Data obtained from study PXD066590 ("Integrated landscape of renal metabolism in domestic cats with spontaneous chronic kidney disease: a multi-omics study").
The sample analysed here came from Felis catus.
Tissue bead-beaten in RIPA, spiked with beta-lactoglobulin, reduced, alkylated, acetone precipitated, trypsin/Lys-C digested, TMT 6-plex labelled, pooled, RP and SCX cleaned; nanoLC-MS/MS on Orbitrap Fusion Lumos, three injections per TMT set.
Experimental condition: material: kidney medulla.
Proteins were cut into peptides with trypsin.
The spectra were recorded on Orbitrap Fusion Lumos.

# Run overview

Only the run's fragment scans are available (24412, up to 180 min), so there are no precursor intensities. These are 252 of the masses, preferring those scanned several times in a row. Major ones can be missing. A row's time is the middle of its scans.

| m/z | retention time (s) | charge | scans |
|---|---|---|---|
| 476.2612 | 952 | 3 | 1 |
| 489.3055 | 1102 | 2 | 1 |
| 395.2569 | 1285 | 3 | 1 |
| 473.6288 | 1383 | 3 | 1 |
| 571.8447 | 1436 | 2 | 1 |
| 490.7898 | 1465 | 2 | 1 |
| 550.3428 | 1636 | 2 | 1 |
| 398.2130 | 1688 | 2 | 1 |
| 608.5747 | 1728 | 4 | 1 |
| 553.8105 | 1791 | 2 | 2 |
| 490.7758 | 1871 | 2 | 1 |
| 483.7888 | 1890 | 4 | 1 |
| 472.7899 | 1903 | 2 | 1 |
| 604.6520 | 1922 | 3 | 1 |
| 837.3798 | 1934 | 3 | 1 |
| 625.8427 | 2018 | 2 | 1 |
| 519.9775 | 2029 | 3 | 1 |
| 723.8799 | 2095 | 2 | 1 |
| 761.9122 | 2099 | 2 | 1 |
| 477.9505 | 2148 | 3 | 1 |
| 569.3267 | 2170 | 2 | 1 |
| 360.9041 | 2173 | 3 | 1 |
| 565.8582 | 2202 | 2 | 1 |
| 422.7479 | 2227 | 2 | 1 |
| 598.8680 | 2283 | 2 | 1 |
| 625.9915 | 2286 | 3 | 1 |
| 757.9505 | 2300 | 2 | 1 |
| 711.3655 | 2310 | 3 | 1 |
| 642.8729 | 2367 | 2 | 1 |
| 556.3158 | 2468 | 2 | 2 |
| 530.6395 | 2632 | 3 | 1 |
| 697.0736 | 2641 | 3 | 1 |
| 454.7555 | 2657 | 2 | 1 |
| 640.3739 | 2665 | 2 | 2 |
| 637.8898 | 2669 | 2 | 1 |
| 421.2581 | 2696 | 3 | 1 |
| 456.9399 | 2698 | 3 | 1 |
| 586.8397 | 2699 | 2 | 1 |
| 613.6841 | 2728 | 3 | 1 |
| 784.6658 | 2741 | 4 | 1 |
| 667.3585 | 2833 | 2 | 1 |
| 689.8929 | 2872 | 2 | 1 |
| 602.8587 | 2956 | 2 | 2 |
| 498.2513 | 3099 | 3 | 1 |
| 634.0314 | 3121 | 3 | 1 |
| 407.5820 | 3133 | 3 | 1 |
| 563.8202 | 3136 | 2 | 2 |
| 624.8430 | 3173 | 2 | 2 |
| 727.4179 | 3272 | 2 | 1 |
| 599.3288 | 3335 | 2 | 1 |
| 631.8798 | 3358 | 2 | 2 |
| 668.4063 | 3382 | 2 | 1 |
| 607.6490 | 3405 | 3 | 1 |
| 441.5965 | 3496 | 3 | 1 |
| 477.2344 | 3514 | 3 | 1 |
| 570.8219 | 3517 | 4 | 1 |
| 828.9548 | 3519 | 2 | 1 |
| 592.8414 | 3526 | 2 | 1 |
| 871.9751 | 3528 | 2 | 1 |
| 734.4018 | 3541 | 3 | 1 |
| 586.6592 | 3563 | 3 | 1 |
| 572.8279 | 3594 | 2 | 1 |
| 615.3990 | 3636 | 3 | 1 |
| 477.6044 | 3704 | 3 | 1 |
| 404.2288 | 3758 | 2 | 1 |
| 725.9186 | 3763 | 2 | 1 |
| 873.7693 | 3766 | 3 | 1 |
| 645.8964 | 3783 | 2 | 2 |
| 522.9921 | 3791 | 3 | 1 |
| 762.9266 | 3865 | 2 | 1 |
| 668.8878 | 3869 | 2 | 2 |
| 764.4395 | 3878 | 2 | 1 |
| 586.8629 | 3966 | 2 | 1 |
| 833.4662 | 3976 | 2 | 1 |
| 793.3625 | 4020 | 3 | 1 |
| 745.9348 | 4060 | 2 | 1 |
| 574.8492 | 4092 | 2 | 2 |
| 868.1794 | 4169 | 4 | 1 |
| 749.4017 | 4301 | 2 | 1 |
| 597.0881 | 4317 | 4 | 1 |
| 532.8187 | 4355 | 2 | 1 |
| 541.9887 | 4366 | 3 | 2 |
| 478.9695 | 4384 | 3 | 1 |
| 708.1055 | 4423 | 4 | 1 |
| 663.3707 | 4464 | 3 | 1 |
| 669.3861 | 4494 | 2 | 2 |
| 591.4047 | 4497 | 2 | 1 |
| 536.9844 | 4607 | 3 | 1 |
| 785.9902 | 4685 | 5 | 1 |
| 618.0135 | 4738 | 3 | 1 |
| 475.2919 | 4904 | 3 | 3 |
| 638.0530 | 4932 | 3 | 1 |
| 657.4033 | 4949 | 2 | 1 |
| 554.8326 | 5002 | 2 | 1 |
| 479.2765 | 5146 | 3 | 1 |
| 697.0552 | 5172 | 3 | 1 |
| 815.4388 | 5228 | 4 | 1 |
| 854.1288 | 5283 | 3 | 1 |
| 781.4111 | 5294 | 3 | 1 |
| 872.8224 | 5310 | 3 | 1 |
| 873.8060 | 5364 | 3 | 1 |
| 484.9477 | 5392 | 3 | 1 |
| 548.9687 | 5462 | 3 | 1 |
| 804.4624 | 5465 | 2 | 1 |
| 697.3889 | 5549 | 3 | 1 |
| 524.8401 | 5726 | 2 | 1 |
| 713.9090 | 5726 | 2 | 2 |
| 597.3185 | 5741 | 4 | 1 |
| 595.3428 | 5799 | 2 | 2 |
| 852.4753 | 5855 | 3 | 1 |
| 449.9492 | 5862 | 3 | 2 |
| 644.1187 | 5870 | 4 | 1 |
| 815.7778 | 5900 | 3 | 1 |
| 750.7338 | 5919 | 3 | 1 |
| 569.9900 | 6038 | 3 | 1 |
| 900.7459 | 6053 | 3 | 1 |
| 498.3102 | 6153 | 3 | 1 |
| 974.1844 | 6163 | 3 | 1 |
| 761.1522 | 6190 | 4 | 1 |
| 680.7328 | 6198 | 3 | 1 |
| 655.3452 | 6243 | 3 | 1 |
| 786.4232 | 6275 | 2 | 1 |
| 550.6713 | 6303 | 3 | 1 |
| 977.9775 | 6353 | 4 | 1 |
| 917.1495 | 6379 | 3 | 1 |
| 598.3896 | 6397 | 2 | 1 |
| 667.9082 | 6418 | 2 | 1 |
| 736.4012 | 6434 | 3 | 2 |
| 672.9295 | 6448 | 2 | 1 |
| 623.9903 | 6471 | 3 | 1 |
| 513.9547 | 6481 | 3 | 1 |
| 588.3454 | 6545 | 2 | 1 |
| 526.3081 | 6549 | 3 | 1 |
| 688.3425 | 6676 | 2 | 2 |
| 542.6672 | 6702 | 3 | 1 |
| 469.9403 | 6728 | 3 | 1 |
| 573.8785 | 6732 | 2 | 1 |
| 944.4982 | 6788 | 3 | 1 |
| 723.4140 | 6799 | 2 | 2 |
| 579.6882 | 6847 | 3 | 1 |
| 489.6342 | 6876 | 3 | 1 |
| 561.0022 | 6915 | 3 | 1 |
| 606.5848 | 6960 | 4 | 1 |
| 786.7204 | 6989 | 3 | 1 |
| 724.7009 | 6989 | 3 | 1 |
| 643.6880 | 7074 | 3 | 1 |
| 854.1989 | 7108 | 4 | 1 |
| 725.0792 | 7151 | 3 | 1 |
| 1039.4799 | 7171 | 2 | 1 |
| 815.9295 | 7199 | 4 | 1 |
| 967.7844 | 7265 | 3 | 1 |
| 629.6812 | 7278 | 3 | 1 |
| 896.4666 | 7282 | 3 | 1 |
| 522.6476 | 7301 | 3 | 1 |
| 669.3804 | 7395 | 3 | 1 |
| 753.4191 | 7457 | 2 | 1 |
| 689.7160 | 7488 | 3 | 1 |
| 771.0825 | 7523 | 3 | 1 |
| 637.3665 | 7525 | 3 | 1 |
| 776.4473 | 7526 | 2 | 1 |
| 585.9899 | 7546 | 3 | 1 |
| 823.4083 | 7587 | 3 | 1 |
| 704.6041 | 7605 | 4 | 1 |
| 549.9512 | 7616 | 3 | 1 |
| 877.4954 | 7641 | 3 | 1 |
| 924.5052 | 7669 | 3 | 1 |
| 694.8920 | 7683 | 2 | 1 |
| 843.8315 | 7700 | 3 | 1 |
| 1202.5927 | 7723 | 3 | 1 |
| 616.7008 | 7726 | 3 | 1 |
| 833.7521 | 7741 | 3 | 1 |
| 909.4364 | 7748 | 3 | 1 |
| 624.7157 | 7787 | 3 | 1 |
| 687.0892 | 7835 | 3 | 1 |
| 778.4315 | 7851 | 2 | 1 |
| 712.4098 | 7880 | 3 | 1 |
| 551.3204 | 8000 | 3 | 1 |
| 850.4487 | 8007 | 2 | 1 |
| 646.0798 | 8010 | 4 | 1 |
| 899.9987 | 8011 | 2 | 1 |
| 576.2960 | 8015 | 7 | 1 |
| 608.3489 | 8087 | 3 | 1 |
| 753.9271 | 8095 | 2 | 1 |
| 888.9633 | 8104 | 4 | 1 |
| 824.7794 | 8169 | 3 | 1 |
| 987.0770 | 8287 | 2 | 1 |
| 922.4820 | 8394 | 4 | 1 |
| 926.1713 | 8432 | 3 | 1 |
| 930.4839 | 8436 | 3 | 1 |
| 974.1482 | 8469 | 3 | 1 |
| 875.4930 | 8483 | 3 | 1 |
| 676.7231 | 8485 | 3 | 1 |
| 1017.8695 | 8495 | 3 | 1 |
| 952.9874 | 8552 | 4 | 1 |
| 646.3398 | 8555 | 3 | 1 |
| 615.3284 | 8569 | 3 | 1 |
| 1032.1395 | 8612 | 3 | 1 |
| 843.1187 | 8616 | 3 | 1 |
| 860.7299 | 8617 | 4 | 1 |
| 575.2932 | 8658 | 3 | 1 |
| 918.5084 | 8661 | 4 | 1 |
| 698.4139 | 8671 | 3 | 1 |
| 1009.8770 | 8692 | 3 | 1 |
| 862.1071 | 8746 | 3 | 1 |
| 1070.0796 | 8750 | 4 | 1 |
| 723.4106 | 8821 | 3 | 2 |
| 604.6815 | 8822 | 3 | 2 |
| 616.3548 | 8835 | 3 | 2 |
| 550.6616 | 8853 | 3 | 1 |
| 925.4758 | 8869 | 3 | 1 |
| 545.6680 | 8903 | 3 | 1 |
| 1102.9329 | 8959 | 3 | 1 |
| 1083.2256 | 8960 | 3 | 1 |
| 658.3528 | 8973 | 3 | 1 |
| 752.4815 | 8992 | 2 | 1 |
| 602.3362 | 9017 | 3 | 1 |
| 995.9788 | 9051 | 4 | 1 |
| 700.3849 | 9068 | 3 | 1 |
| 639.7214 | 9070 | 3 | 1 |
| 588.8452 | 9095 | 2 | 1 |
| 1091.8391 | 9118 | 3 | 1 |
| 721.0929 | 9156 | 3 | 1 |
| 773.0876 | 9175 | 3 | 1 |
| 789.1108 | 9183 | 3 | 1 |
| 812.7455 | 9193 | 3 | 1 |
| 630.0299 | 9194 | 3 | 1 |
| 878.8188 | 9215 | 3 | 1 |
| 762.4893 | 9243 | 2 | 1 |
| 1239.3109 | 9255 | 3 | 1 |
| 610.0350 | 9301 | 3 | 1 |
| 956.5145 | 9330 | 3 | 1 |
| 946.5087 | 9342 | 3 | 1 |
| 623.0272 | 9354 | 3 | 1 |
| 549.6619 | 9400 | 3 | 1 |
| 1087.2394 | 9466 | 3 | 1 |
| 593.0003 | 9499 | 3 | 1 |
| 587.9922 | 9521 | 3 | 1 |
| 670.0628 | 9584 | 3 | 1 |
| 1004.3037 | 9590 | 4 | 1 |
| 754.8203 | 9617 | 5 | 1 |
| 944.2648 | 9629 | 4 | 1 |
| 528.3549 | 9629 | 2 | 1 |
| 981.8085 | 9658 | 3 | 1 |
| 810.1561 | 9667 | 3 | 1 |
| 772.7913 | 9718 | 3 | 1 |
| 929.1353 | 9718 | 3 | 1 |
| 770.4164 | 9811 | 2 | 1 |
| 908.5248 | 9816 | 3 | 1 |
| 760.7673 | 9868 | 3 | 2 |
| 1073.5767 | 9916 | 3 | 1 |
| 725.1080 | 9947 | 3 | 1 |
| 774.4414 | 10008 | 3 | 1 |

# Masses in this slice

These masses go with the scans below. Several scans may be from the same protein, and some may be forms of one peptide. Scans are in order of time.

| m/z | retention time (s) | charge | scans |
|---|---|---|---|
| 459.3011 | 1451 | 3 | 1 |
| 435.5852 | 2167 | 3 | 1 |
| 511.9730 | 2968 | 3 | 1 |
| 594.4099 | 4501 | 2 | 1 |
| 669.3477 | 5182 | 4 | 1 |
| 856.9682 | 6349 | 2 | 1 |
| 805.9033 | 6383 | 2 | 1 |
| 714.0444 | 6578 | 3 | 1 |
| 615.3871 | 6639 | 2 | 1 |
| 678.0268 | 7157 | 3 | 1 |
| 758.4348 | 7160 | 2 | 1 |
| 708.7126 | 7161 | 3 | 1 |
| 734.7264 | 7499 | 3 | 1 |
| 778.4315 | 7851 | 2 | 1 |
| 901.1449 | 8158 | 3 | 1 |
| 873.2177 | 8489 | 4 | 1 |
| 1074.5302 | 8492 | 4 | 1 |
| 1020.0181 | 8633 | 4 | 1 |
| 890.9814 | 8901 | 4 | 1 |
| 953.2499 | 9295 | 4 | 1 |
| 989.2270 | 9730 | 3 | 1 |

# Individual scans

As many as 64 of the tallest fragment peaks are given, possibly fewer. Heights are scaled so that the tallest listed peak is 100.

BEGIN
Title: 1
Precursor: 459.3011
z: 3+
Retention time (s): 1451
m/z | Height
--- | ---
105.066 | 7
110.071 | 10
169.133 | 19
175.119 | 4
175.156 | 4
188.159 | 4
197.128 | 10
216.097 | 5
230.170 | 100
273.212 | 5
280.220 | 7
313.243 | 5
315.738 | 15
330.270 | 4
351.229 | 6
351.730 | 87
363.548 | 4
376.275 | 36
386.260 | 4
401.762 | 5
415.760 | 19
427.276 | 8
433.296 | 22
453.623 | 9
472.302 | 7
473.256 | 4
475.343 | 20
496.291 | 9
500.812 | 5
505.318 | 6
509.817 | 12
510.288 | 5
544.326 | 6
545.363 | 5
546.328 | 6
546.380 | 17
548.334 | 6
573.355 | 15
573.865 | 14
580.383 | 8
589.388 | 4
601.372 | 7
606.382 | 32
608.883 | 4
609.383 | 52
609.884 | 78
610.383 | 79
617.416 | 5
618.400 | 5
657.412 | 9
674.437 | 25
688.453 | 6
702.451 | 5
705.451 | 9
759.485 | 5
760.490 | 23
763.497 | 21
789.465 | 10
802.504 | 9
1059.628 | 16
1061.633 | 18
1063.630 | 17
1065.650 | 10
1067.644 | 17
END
Peak identities: 230.170 [whole tag], 351.730 [b2++], 376.275 [y1], 415.760 [b4++], 453.623 [prec-NH3+++], 475.343 [y2], 500.812 [b6++], 546.380 [y3], 617.416 [y4], 657.412 [y5-NH3], 674.437 [y5], 702.451 [b2], 789.465 [y6]
Ranking:
  [+229.1629]-K[+229.1629]DGAAVK[+229.1629] [confident]
From: Serpin domain-containing protein (SERPINI2, A0ABI7WT10)

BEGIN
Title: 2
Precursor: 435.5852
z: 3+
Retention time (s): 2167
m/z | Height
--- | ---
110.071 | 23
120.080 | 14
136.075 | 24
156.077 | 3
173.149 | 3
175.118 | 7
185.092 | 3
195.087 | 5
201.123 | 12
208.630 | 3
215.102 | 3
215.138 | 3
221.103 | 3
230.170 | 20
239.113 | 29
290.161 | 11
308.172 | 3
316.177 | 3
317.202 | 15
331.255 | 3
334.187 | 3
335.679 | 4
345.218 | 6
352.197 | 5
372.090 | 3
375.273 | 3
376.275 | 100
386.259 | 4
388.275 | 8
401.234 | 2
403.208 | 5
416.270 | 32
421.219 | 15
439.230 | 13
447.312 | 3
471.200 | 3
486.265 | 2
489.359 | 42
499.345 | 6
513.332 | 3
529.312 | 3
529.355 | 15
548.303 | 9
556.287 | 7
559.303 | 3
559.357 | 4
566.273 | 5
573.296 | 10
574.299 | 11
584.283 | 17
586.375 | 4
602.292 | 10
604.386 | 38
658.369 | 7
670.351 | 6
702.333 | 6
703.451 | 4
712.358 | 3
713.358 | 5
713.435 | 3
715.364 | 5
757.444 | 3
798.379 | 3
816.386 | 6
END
Peak identities: 110.071 [immonium H], 136.075 [immonium Y], 201.123 [internal LS], 215.102 [internal VD], 215.138 [internal TL], 221.103 [b2-H2O], 230.170 [whole tag], 239.113 [b2], 334.187 [b3-H2O], 352.197 [b3], 376.275 [y1], 421.219 [b4-H2O], 439.230 [b4], 489.359 [y2], 574.299 [a5], 584.283 [b5-H2O], 586.375 [y3-H2O], 602.292 [b5], 604.386 [y3], 703.451 [y4], 798.379 [b7-H2O], 816.386 [b7]
Ranking:
  HTLSYVDIK[+229.1629] [confident]
From: Succinate dehydrogenase [ubiquinone] flavoprotein subunit, mitochondrial (SDHA, A0ABI7VTC6)

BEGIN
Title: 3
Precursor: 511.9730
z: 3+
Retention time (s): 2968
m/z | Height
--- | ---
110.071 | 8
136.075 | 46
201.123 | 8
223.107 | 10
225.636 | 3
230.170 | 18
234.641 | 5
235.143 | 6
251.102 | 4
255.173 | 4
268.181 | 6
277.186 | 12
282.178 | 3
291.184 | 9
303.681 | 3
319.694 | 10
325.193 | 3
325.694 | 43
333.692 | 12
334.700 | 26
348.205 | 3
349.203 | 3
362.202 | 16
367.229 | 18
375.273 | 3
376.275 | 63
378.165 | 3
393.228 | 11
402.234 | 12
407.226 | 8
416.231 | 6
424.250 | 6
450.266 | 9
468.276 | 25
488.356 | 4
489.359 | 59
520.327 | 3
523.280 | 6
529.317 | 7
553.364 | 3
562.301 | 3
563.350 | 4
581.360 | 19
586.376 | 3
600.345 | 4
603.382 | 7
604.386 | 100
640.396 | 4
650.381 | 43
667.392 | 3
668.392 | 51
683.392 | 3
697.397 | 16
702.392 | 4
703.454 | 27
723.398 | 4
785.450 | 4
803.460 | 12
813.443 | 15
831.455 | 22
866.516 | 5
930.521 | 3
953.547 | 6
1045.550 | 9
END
Relative to scan 2, this peptide measures about 229.16 Da heavier. Recurring here: scan 2's y1, y2, y3 and y4. Shifted by that mass: scan 2's b2 to 468.276, b3 to 581.360, b4 to 668.392, b5 to 831.455, b7 to 1045.550.
Peak identities: 110.071 [immonium H], 136.075 [immonium Y], 201.123 [internal LS], 223.107 [internal SY-CO], 225.636 [b2-H2O++], 230.170 [whole tag], 234.641 [b2++], 251.102 [internal SY], 282.178 [b3-H2O++], 291.184 [b3++], 325.694 [b4-H2O++], 334.700 [b4++], 367.229 [b1], 376.275 [y1], 378.165 [internal YVD], 407.226 [b5-H2O++], 416.231 [b5++], 450.266 [b2-H2O], 468.276 [b2], 489.359 [y2], 523.280 [b7++], 553.364 [a3], 563.350 [b3-H2O], 581.360 [b3], 586.376 [y3-H2O], 604.386 [y3], 640.396 [a4], 650.381 [b4-H2O], 668.392 [b4], 703.454 [y4], 803.460 [a5], 813.443 [b5-H2O], 831.455 [b5], 866.516 [y5], 930.521 [b6], 953.547 [y6], 1045.550 [b7]
Ranking:
  [+229.1629]-HTLSYVDIK[+229.1629] [confident]
From: Succinate dehydrogenase [ubiquinone] flavoprotein subunit, mitochondrial (SDHA, A0ABI7VTC6)
Likely also present: [+229.1629]-LEGHGLPTNLPR [z=3] - 529.317 [b3], 600.345 [y5], 697.397 [y6], 723.398 [b5]

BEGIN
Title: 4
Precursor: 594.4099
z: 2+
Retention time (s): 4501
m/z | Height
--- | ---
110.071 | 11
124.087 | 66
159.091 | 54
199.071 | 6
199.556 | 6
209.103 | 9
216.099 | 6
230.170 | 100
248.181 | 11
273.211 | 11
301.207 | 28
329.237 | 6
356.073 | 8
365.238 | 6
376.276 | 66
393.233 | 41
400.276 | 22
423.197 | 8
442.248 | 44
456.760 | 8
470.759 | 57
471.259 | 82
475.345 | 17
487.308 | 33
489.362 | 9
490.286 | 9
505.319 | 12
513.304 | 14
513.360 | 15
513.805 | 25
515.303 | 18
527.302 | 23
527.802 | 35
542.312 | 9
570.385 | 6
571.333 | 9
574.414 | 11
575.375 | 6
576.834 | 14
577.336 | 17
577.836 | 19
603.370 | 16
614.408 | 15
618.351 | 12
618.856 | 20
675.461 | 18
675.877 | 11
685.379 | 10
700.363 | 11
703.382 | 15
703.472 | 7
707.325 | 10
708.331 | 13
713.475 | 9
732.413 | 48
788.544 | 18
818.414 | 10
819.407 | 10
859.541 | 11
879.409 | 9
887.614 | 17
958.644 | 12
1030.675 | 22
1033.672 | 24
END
Peak identities: 230.170 [whole tag], 273.211 [a1], 301.207 [b1], 376.276 [y1], 400.276 [b2], 475.345 [y2], 513.360 [b3], 574.414 [y3], 614.408 [b4], 675.461 [y4], 713.475 [b5], 788.544 [y5], 887.614 [y6]
Ranking:
  [+229.1629]-AVLTVVK[+229.1629] [confident]
From: A-kinase anchor protein 2 C-terminal domain-containing protein (PALM2AKAP2, A0ABI7WIE6)

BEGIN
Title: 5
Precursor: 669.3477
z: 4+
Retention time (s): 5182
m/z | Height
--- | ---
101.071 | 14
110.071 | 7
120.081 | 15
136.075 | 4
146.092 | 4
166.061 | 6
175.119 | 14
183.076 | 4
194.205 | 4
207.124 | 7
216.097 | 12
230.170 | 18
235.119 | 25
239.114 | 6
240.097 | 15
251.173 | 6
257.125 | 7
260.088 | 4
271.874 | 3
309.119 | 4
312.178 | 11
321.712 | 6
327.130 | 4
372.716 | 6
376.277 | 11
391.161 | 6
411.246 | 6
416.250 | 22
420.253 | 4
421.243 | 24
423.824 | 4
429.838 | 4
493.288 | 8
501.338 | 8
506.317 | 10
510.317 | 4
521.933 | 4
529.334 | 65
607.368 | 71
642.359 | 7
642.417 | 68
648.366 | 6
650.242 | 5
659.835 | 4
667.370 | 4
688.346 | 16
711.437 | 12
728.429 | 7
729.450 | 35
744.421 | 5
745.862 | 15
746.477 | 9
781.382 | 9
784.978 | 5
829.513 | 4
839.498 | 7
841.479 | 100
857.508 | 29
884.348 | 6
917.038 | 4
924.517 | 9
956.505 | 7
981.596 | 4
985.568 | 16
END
Peak identities: 101.071 [immonium Q], 110.071 [immonium H], 120.081 [immonium F], 175.119 [y1], 207.124 [internal PH-CO], 216.097 [internal SQ], 230.170 [whole tag], 235.119 [internal PH], 257.125 [internal QQ], 260.088 [internal DGS], 312.178 [y2], 372.716 [y6++], 391.161 [internal FQD], 411.246 [y3], 416.250 [b1], 421.243 [y7++], 493.288 [y4-NH3], 501.338 [a2], 510.317 [y4], 529.334 [b2], 607.368 [y5], 642.417 [b3], 659.835 [y11++], 667.370 [internal PHPVVH], 688.346 [y12++], 711.437 [b4-H2O], 729.450 [b4], 744.421 [y6], 745.862 [y13++], 781.382 [y14++], 829.513 [a5], 839.498 [b5-H2O], 841.479 [y7], 857.508 [b5], 956.505 [y8], 985.568 [b6]
Ranking:
  [+229.1629]-WLLSQQQADGSFQDPHPVVHR [confident]
From: C4a anaphylatoxin (A0ABI7YU38)

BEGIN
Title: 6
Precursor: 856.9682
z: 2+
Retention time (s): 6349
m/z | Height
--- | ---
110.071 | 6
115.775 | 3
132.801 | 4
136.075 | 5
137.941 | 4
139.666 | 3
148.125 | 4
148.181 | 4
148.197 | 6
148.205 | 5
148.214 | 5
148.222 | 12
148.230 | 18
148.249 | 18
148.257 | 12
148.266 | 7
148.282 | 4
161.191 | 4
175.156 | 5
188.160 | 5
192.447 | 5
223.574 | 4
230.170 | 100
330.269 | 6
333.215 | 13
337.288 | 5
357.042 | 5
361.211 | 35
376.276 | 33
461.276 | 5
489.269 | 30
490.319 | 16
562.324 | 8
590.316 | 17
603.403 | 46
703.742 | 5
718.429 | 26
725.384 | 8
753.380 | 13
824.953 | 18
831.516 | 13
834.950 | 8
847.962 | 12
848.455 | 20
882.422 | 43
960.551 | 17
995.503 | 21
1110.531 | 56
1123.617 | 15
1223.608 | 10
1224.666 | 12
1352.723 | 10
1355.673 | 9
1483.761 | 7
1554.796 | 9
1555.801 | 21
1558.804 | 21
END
Peak identities: 136.075 [immonium Y], 230.170 [whole tag], 333.215 [a1], 361.211 [b1], 376.276 [y1], 461.276 [a2], 489.269 [b2], 490.319 [y2], 590.316 [b3], 603.403 [y3], 718.429 [y4], 725.384 [a4], 753.380 [b4], 831.516 [y5], 847.962 [prec-H2O++], 848.455 [prec-NH3++], 882.422 [b5], 960.551 [y6], 995.503 [b6], 1110.531 [b7], 1123.617 [y7], 1223.608 [b8], 1224.666 [y8], 1352.723 [y9]
Ranking:
  [+229.1629]-MQTYEIDLNK[+229.1629] [confident]
From: Succinate dehydrogenase [ubiquinone] iron-sulfur subunit, mitochondrial (SDHB, A0ABI7ZAK4)

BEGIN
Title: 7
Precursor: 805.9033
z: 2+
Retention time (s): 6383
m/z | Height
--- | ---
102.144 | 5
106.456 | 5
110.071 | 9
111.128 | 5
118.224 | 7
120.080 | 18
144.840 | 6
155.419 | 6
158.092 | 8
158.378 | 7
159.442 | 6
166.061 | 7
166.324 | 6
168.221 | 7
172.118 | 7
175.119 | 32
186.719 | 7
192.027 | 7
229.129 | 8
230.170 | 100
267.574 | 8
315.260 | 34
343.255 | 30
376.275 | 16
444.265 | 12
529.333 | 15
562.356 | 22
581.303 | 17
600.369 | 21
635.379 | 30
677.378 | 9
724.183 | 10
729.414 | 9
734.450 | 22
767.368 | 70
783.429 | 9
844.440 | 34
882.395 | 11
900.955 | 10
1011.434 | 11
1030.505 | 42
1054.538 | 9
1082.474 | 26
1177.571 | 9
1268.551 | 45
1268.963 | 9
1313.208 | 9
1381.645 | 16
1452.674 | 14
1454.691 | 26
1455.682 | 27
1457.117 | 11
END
Peak identities: 120.080 [immonium F], 158.092 [y1-NH3], 175.119 [y1], 229.129 [y2-NH3], 230.170 [whole tag], 315.260 [a1], 343.255 [b1], 529.333 [b2], 581.303 [y5], 600.369 [b3], 729.414 [b4], 767.368 [y7], 844.440 [b5], 882.395 [y8], 1011.434 [y9], 1030.505 [b7], 1082.474 [y10], 1177.571 [b8], 1268.551 [y11]
Ranking:
  [+229.1629]-LWAEDGEFTSAR [confident]
From: A-kinase anchor protein 2 C-terminal domain-containing protein (PALM2AKAP2, A0ABI7WIE6)

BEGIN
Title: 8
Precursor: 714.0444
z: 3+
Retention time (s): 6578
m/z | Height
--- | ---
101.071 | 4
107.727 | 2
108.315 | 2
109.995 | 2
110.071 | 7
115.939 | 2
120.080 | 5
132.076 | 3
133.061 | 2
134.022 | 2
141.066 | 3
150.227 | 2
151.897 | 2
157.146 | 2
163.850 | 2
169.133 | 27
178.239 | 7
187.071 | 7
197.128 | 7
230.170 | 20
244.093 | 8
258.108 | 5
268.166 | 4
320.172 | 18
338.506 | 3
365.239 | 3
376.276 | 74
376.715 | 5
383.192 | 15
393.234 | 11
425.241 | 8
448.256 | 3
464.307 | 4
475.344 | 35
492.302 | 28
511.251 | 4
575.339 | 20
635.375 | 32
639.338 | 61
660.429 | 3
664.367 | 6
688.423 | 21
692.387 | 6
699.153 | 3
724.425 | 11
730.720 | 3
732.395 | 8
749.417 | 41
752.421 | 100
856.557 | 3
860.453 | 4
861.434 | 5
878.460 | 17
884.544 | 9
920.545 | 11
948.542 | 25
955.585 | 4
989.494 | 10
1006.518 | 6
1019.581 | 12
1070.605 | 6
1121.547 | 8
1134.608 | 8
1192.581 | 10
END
Peak identities: 101.071 [immonium Q], 169.133 [internal PV-CO], 187.071 [internal AD], 197.128 [internal PV], 230.170 [whole tag], 244.093 [internal DQ], 258.108 [internal QE], 268.166 [internal PVA], 365.239 [a1], 376.276 [y1], 383.192 [internal PVAD], 393.234 [b1], 464.307 [a2], 475.344 [y2], 492.302 [b2], 511.251 [internal PVADQ], 575.339 [b3-CH4SO], 635.375 [y3], 639.338 [b3], 688.423 [b4-CH4SO], 724.425 [a4], 732.395 [y4-NH3], 749.417 [y4], 752.421 [b4], 860.453 [y5-H2O], 861.434 [y5-NH3], 878.460 [y5], 884.544 [b6-CH4SO], 920.545 [a6], 948.542 [b6], 955.585 [b7-CH4SO], 989.494 [y6-NH3], 1006.518 [y6], 1019.581 [b7], 1070.605 [b8-CH4SO], 1121.547 [y7], 1134.608 [b8], 1192.581 [y8]
Ranking:
  [+229.1629]-YVM[+15.9949]LPVADQENC[+57.0215]VK[+229.1629] [confident]
From: Haptoglobin (E3UTY9)

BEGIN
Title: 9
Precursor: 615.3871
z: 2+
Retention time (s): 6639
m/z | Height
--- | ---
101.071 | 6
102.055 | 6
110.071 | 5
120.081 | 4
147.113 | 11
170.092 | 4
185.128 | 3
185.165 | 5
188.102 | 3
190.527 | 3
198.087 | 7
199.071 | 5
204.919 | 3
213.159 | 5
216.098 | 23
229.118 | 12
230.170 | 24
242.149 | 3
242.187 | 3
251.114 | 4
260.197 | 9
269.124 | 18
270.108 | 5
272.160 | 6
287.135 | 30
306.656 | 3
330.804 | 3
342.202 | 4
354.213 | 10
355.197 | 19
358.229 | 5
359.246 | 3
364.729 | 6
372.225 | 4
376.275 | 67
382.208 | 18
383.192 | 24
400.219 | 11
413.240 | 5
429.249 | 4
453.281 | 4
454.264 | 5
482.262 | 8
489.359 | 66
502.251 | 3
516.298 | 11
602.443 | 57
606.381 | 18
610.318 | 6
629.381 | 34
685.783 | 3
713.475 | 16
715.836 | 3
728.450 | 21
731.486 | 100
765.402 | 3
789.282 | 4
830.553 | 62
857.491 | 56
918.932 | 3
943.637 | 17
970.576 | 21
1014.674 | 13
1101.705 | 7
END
Peak identities: none made
Ranking: no confident match

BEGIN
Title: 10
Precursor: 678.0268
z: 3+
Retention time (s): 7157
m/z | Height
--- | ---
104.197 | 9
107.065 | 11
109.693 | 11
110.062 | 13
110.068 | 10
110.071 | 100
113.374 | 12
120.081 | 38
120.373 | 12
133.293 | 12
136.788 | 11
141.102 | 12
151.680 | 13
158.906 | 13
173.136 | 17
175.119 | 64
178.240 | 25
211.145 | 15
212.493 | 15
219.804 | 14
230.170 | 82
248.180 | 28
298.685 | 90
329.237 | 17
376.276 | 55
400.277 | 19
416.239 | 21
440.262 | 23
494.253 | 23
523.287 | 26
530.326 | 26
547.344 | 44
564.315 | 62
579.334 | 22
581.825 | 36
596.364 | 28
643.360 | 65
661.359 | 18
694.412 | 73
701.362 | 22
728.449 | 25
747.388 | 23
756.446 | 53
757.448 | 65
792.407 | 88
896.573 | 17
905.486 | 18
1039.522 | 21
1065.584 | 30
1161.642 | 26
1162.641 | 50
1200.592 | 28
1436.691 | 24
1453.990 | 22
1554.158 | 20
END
Peak identities: 110.071 [immonium H], 120.081 [immonium F], 175.119 [y1], 230.170 [whole tag], 298.685 [y5++], 416.239 [b5++], 494.253 [y8++], 523.287 [b7++], 547.344 [b3], 579.334 [y5-NH3], 596.364 [y5], 694.412 [b4], 1436.691 [b10]
Ranking:
  [+229.1629]-FGLFHVDFEDPARPR [probable]
From: Glucosylceramidase beta 3 (gene/pseudogene) (GBA3, A0ABI7ZGT9)

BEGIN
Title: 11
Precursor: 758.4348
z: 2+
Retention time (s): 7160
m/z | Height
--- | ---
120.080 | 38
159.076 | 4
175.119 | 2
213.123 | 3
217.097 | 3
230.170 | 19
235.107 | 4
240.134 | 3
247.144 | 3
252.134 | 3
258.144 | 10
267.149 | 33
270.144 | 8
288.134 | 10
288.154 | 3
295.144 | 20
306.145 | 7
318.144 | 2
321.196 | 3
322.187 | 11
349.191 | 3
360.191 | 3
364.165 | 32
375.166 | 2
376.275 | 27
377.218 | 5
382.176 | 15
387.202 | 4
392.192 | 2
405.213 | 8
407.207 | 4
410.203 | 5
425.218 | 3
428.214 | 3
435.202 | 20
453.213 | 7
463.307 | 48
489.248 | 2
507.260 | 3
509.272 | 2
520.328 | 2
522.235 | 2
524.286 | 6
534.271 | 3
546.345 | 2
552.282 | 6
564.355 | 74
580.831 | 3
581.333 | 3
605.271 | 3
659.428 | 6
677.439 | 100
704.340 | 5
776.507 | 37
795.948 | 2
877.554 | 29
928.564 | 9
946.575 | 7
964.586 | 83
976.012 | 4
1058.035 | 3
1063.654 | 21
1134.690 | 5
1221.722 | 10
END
Peak identities: none made
Ranking: no reliable match

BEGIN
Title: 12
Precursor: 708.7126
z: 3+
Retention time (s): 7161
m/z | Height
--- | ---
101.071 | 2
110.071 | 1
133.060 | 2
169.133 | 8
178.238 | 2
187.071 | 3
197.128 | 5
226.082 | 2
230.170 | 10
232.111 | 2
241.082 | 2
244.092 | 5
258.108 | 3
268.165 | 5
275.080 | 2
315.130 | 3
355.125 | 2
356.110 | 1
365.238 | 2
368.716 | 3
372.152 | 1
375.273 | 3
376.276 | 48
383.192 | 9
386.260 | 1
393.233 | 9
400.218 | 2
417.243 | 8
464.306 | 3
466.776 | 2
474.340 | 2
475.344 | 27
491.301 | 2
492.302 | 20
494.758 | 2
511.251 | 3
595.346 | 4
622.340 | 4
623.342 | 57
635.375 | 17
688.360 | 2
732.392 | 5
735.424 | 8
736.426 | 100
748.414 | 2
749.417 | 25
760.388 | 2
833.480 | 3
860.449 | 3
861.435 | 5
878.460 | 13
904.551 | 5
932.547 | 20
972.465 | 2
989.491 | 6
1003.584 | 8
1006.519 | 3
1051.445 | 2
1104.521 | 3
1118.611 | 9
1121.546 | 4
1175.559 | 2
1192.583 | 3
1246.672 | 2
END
Compared with scan 8, the neutral mass is about 16.00 Da lighter. The peaks in common include that scan's y1, y2, y3, y4, y5, y6, y7 and y8. Moved by the same mass: that scan's b3 to 623.342, b4 to 736.426, b6 to 932.547, b7 to 1003.584, b8 to 1118.611.
Peak identities: 101.071 [immonium Q], 169.133 [internal PV-CO], 187.071 [internal AD], 197.128 [internal PV], 230.170 [whole tag], 244.092 [internal DQ], 258.108 [internal QE], 268.165 [internal PVA], 275.080 [internal NC[+57.0215]], 315.130 [internal ADQ], 365.238 [a1], 372.152 [internal QEN], 376.276 [y1], 383.192 [internal PVAD], 393.233 [b1], 464.306 [a2], 475.344 [y2], 492.302 [b2], 494.758 [y6-H2O++], 511.251 [internal PVADQ], 595.346 [a3], 623.342 [b3], 635.375 [y3], 732.392 [y4-NH3], 736.426 [b4], 749.417 [y4], 833.480 [b5], 860.449 [y5-H2O], 861.435 [y5-NH3], 878.460 [y5], 904.551 [a6], 932.547 [b6], 989.491 [y6-NH3], 1003.584 [b7], 1006.519 [y6], 1104.521 [y7-NH3], 1118.611 [b8], 1121.546 [y7], 1175.559 [y8-NH3], 1192.583 [y8], 1246.672 [b9]
Ranking:
  [+229.1629]-YVMLPVADQENC[+57.0215]VK[+229.1629] [confident]
From: Haptoglobin (E3UTY9)

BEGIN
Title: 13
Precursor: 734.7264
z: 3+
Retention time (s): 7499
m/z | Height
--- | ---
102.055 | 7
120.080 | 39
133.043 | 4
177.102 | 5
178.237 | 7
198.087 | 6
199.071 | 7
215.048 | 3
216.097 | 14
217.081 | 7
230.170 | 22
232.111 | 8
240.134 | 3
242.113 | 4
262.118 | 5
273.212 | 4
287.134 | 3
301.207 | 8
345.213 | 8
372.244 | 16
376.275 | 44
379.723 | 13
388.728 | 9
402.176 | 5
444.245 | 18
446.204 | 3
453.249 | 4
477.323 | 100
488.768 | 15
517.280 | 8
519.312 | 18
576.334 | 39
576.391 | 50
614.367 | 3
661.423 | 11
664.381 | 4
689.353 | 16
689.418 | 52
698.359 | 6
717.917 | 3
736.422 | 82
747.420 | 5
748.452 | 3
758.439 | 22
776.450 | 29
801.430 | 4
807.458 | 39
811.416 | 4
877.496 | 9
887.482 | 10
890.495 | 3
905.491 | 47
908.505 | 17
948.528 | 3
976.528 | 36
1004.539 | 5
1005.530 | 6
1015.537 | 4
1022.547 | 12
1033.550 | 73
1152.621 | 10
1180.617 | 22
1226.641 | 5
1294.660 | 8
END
Peak identities: 102.055 [immonium E], 120.080 [immonium F], 133.043 [immonium C(cam)], 198.087 [internal NT-H2O], 199.071 [internal SE-H2O], 216.097 [internal NT], 217.081 [internal SE], 230.170 [whole tag], 262.118 [internal FN], 273.212 [a1], 287.134 [internal NTA], 301.207 [b1], 372.244 [b2], 376.275 [y1], 477.323 [y2], 519.312 [b3], 576.334 [b4], 576.391 [y3], 661.423 [a5], 689.418 [b5], 736.422 [y4], 748.452 [a6], 758.439 [b6-H2O], 776.450 [b6], 807.458 [y5], 877.496 [a7], 887.482 [b7-H2O], 890.495 [y6-H2O], 905.491 [b7], 908.505 [y6], 948.528 [a8], 976.528 [b8], 1004.539 [y7-H2O], 1005.530 [y7-NH3], 1015.537 [b9-H2O], 1022.547 [y7], 1033.550 [b9], 1152.621 [a10], 1180.617 [b10], 1226.641 [y9], 1294.660 [b11]
Ranking:
  [+229.1629]-AAFGLSEAGFNTAC[+57.0215]VTK[+229.1629] [confident]
From: Succinate dehydrogenase [ubiquinone] flavoprotein subunit, mitochondrial (SDHA, A0ABI7VTC6)

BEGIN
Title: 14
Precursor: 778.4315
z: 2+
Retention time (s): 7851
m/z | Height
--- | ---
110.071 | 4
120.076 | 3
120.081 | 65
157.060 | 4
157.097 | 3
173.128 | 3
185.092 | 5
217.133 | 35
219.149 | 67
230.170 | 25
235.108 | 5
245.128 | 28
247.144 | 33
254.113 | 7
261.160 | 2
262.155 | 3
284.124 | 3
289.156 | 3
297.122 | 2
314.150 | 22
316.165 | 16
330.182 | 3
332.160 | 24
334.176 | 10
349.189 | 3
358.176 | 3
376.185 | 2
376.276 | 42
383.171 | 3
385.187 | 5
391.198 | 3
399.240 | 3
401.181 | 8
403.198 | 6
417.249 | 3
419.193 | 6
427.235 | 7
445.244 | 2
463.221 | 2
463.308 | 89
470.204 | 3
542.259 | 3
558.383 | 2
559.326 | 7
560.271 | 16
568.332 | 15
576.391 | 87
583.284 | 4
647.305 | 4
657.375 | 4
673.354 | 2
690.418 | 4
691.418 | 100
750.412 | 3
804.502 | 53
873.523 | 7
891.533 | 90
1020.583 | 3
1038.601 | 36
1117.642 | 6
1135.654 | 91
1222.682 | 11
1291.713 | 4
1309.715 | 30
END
Peak identities: 120.081 [immonium F], 157.097 [internal SP-CO], 185.092 [internal SP], 217.133 [internal PF-CO], 219.149 [a2], 230.170 [whole tag], 235.108 [internal FS], 245.128 [internal PF], 247.144 [b2], 314.150 [internal SPF-H2O], 316.165 [b3-H2O], 332.160 [internal SPF], 334.176 [b3], 376.276 [y1], 403.198 [b4-H2O], 419.193 [internal SSPF], 445.244 [internal PFSL], 463.221 [internal FSLD], 463.308 [y2], 558.383 [y3-H2O], 559.326 [y8-H2O++], 560.271 [internal PFSLD], 568.332 [y8++], 576.391 [y3], 673.354 [internal PFSLDL], 691.418 [y4], 804.502 [y5], 873.523 [y6-H2O], 891.533 [y6], 1020.583 [y7-H2O], 1038.601 [y7], 1117.642 [y8-H2O], 1135.654 [y8], 1222.682 [y9], 1291.713 [y10-H2O], 1309.715 [y10]
Ranking:
  FVSSPFSLDLSK[+229.1629] [confident]
From: C4a anaphylatoxin (A0ABI7YU38)

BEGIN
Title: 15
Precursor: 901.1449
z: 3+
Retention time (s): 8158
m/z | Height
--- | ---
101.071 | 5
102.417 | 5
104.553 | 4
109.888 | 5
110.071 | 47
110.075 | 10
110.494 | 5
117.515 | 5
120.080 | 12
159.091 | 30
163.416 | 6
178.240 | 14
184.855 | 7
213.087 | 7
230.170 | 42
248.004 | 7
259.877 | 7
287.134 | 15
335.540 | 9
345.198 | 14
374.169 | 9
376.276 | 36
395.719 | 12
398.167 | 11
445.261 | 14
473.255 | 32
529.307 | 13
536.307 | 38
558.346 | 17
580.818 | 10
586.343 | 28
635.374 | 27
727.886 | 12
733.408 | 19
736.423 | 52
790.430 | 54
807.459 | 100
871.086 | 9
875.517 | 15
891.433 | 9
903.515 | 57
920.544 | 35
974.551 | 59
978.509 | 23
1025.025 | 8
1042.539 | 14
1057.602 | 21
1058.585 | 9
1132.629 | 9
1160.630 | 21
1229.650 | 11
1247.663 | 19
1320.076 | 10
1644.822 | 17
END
Peak identities: 101.071 [immonium Q], 110.071 [immonium H], 120.080 [immonium F], 159.091 [immonium W], 213.087 [internal PD], 230.170 [whole tag], 345.198 [b1], 376.276 [y1], 395.719 [y5-NH3++], 398.167 [internal PDGQ], 445.261 [a2], 473.255 [b2], 529.307 [y7++], 536.307 [y2], 558.346 [a3], 586.343 [b3], 635.374 [y3], 727.886 [y11++], 733.408 [b4], 736.423 [y4], 790.430 [b5], 807.459 [y5], 875.517 [a6], 903.515 [b6], 920.544 [y6], 974.551 [b7], 1025.025 [b17-H2O++], 1057.602 [y7], 1132.629 [a8], 1160.630 [b8], 1229.650 [b9-H2O], 1247.663 [b9], 1644.822 [b13]
Ranking:
  [+229.1629]-DQIFGLAWSPDGQHLATVC[+57.0215]K[+229.1629] [confident]
From: Coronin (LOC101093982, A0ABI7WHQ9)

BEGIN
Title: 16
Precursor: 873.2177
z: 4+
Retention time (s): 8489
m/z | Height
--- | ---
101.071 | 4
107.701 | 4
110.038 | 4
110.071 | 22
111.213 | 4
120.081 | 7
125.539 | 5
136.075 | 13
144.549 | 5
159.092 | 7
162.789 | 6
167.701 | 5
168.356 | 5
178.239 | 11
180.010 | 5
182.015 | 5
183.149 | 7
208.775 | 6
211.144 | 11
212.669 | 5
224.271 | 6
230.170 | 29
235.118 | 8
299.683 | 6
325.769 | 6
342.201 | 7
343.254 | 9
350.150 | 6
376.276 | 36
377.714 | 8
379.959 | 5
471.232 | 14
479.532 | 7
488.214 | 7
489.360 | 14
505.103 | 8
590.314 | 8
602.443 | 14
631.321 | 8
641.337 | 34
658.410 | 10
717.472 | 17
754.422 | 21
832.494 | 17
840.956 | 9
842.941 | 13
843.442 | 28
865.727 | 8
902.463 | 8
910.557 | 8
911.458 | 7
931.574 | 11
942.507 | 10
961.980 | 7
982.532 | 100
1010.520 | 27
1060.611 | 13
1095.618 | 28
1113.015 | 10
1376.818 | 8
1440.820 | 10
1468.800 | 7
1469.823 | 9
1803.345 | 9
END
Peak identities: 101.071 [immonium Q], 110.071 [immonium H], 120.081 [immonium F], 136.075 [immonium Y], 230.170 [whole tag], 342.201 [internal ILD], 376.276 [y1], 488.214 [internal PQDF], 489.360 [y2], 602.443 [y3], 717.472 [y4], 832.494 [y5], 842.941 [y12++], 902.463 [y13-H2O++], 911.458 [y13++], 931.574 [y6], 961.980 [y14++], 1010.520 [y15++], 1060.611 [y7]
Ranking:
  [+229.1629]-QDGIILDLPLYPTHPQDFHEVDDLIK[+229.1629] [probable]
From: Phenazine biosynthesis like protein domain containing (PBLD, A0ABI7ZBV2)

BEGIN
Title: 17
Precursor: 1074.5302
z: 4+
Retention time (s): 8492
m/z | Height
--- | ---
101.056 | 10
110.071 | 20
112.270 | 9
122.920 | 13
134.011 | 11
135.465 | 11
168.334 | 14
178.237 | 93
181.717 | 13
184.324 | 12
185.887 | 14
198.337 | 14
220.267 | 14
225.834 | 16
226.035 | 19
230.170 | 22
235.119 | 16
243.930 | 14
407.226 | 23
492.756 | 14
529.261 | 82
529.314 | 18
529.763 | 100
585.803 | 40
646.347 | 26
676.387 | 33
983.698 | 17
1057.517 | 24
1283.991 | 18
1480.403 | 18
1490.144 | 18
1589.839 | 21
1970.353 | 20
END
Peak identities: 110.071 [immonium H], 230.170 [whole tag], 407.226 [b5++], 529.261 [b7++], 529.314 [b3], 529.763 [b7++ iso1], 585.803 [b8++], 676.387 [b4], 1057.517 [b7]
Ranking:
  [+229.1629]-AVEFHEDLFPDTAGC[+57.0215]IPASDPHAWWVGSNQQVQK[+229.1629] [possible]
From: Coronin (LOC101093982, A0ABI7WHQ9), if the peptide is right

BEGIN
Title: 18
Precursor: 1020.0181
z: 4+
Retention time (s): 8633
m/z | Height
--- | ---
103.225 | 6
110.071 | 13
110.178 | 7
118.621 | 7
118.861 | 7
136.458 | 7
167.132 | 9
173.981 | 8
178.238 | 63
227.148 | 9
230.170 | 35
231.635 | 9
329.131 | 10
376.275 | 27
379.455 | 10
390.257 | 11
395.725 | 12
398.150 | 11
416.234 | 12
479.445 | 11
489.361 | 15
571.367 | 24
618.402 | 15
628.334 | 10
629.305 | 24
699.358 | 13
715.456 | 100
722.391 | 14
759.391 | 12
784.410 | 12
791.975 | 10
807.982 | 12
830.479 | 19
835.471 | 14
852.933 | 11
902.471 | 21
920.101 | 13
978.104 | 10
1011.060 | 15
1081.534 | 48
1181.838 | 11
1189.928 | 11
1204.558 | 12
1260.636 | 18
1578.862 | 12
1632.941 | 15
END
Peak identities: 110.071 [immonium H], 230.170 [whole tag], 376.275 [y1], 416.234 [b2], 489.361 [y2], 618.402 [y3], 699.358 [b11++], 715.456 [y4], 784.410 [b13++], 830.479 [y5], 852.933 [b14++], 902.471 [b15++], 1081.534 [b18++], 1260.636 [b10]
Ranking:
  [+229.1629]-ADIGTPSNFQHIGHVGWDPNTGFDLNNLDPELK[+229.1629] [probable]
From: WASP like actin nucleation promoting factor (WASL, A0ABI7W1E7)

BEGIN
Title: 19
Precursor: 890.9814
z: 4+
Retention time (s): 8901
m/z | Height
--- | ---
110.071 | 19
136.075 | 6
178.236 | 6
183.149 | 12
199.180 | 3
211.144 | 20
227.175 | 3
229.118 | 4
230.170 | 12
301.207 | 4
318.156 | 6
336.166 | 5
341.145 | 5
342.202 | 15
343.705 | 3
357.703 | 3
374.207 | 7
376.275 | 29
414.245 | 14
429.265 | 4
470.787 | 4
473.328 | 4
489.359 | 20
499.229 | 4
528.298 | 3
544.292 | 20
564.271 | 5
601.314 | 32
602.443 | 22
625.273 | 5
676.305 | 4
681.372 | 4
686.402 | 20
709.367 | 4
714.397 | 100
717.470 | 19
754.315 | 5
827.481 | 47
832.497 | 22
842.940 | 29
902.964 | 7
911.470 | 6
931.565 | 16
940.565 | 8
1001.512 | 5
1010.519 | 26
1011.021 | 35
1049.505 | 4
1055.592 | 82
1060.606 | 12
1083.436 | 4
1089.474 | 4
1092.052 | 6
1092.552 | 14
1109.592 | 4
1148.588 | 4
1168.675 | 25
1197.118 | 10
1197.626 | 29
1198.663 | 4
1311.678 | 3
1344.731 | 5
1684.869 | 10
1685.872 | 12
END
Relative to scan 16, the neutral mass is about 71.05 Da heavier. Recurring here: that scan's y3, y4, y5, y6, y7, y12++, y13++ and y15++.
Peak identities: 110.071 [immonium H], 136.075 [immonium Y], 183.149 [internal LP-CO], 199.180 [internal II-CO], 211.144 [internal LP], 227.175 [internal II], 229.118 [internal LD], 230.170 [whole tag], 301.207 [b1], 318.156 [internal PTH-H2O], 336.166 [internal PTH], 341.145 [internal PQD], 342.202 [internal ILD], 374.207 [internal PLY], 376.275 [y1], 429.265 [b2], 489.359 [y2], 499.229 [internal YPTH], 544.292 [b3], 601.314 [b4], 602.443 [y3], 625.273 [internal PQDFH], 676.305 [internal PTHPQD], 686.402 [a5], 709.367 [internal PLYPTH], 714.397 [b5], 717.470 [y4], 754.315 [internal PQDFHE], 827.481 [b6], 832.497 [y5], 842.940 [y12++], 902.964 [y13-NH3++], 911.470 [y13++], 931.565 [y6], 940.565 [b7], 1001.512 [y15-H2O++], 1010.519 [y15++], 1011.021 [y15++ iso1], 1055.592 [b8], 1060.606 [y7], 1092.052 [y16++], 1092.552 [y16++ iso1], 1148.588 [y17++], 1168.675 [b9], 1197.118 [y18++], 1344.731 [y9], 1684.869 [y12], 1685.872 [y12 iso1]
Ranking:
  [+229.1629]-AQDGIILDLPLYPTHPQDFHEVDDLIK[+229.1629] [confident]
From: Phenazine biosynthesis like protein domain containing (PBLD, A0ABI7ZBV2)

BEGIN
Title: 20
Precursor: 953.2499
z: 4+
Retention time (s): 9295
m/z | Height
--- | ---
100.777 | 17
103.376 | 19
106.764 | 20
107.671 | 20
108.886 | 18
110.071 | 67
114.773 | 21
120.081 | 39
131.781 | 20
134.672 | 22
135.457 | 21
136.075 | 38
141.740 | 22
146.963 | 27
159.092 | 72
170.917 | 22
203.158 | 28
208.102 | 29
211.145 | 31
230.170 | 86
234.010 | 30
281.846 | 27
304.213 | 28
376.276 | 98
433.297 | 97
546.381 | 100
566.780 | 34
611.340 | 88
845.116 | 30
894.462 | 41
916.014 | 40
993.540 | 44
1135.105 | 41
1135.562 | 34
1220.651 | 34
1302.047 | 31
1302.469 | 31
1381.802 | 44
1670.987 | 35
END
Peak identities: 110.071 [immonium H], 120.081 [immonium F], 136.075 [immonium Y], 159.092 [immonium W], 230.170 [whole tag], 376.276 [y1], 433.297 [y2], 546.381 [y3], 611.340 [b3], 993.540 [b6]
Ranking:
  [+229.1629]-YFAPWVGVAEDPVTGSAHAVLSSYWSQQLGK[+229.1629] selected as M+1 [possible]
From: Phenazine biosynthesis like protein domain containing (PBLD, A0ABI7ZBV2), if the peptide is right

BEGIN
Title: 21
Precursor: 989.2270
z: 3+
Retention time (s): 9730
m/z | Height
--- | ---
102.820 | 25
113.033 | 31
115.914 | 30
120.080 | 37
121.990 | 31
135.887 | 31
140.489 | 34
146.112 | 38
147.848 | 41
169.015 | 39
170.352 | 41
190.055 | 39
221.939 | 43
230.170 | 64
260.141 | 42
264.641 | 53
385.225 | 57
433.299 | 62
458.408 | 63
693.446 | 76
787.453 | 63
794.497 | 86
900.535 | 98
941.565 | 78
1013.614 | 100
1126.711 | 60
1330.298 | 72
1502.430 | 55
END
Peak identities: 120.080 [immonium F], 230.170 [whole tag], 433.299 [y2], 693.446 [y4], 787.453 [b6], 794.497 [y5], 900.535 [b7], 941.565 [y6], 1013.614 [b8], 1126.711 [b9]
Ranking:
  [+229.1629]-VTNVGSLLLTPQENESLFTFLGK[+229.1629] [probable]
From: WASP like actin nucleation promoting factor (WASL, A0ABI7W1E7)

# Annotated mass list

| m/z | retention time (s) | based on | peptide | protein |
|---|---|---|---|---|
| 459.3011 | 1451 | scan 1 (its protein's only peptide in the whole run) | [+229.1629]-K[+229.1629]DGAAVK[+229.1629] | SERPINI2 (rests on one peptide) |
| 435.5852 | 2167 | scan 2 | HTLSYVDIK[+229.1629] | SDHA |
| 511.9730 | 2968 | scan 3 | [+229.1629]-HTLSYVDIK[+229.1629] | SDHA |
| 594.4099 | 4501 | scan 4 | [+229.1629]-AVLTVVK[+229.1629] | PALM2AKAP2 |
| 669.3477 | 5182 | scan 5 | [+229.1629]-WLLSQQQADGSFQDPHPVVHR | C4a anaphylatoxin (A0ABI7YU38) |
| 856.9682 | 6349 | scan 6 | [+229.1629]-MQTYEIDLNK[+229.1629] | SDHB |
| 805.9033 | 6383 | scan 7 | [+229.1629]-LWAEDGEFTSAR | PALM2AKAP2 |
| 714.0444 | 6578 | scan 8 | [+229.1629]-YVM[+15.9949]LPVADQENC[+57.0215]VK[+229.1629] | Haptoglobin (E3UTY9) |
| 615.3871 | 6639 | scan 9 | unknown | - |
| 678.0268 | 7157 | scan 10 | [+229.1629]-FGLFHVDFEDPARPR | GBA3 |
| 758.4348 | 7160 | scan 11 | unknown | - |
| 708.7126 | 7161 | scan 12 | [+229.1629]-YVMLPVADQENC[+57.0215]VK[+229.1629] | Haptoglobin (E3UTY9) |
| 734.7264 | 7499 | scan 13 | [+229.1629]-AAFGLSEAGFNTAC[+57.0215]VTK[+229.1629] | SDHA |
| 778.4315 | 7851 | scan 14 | FVSSPFSLDLSK[+229.1629] | C4a anaphylatoxin (A0ABI7YU38) |
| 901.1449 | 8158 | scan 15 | [+229.1629]-DQIFGLAWSPDGQHLATVC[+57.0215]K[+229.1629] | Coronin (A0ABI7WHQ9) |
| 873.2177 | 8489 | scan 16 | [+229.1629]-QDGIILDLPLYPTHPQDFHEVDDLIK[+229.1629] | PBLD |
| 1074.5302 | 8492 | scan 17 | [+229.1629]-AVEFHEDLFPDTAGC[+57.0215]IPASDPHAWWVGSNQQVQK[+229.1629] (uncertain) | Coronin (A0ABI7WHQ9), if the peptide is right |
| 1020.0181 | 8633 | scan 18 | [+229.1629]-ADIGTPSNFQHIGHVGWDPNTGFDLNNLDPELK[+229.1629] | WASL |
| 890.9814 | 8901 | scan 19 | [+229.1629]-AQDGIILDLPLYPTHPQDFHEVDDLIK[+229.1629] | PBLD |
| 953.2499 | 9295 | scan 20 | [+229.1629]-YFAPWVGVAEDPVTGSAHAVLSSYWSQQLGK[+229.1629] selected as M+1 (uncertain) | PBLD, if the peptide is right |
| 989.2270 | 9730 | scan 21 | [+229.1629]-VTNVGSLLLTPQENESLFTFLGK[+229.1629] | WASL |

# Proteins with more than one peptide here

- Scans 2, 3 and 13: 2 peptides of Succinate dehydrogenase [ubiquinone] flavoprotein subunit, mitochondrial (SDHA, A0ABI7VTC6). These scans cover residues 88-104 and 637-645 of its 676 residues.
- Scans 4 and 7: 2 peptides of A-kinase anchor protein 2 C-terminal domain-containing protein (PALM2AKAP2, A0ABI7WIE6). These scans cover residues 889-907 of its 1319 residues.
- Scans 5 and 14: 2 peptides of C4a anaphylatoxin (A0ABI7YU38). These scans cover residues 467-478 and 1210-1230 of its 1848 residues.
- Scans 16 and 19: 2 peptides of Phenazine biosynthesis like protein domain containing (PBLD, A0ABI7ZBV2). These scans cover residues 115-141 of its 288 residues. Scan 20 may belong here too.
- Scans 18 and 21: 2 peptides of WASP like actin nucleation promoting factor (WASL, A0ABI7W1E7). These scans cover residues 14-36 and 193-225 of its 497 residues.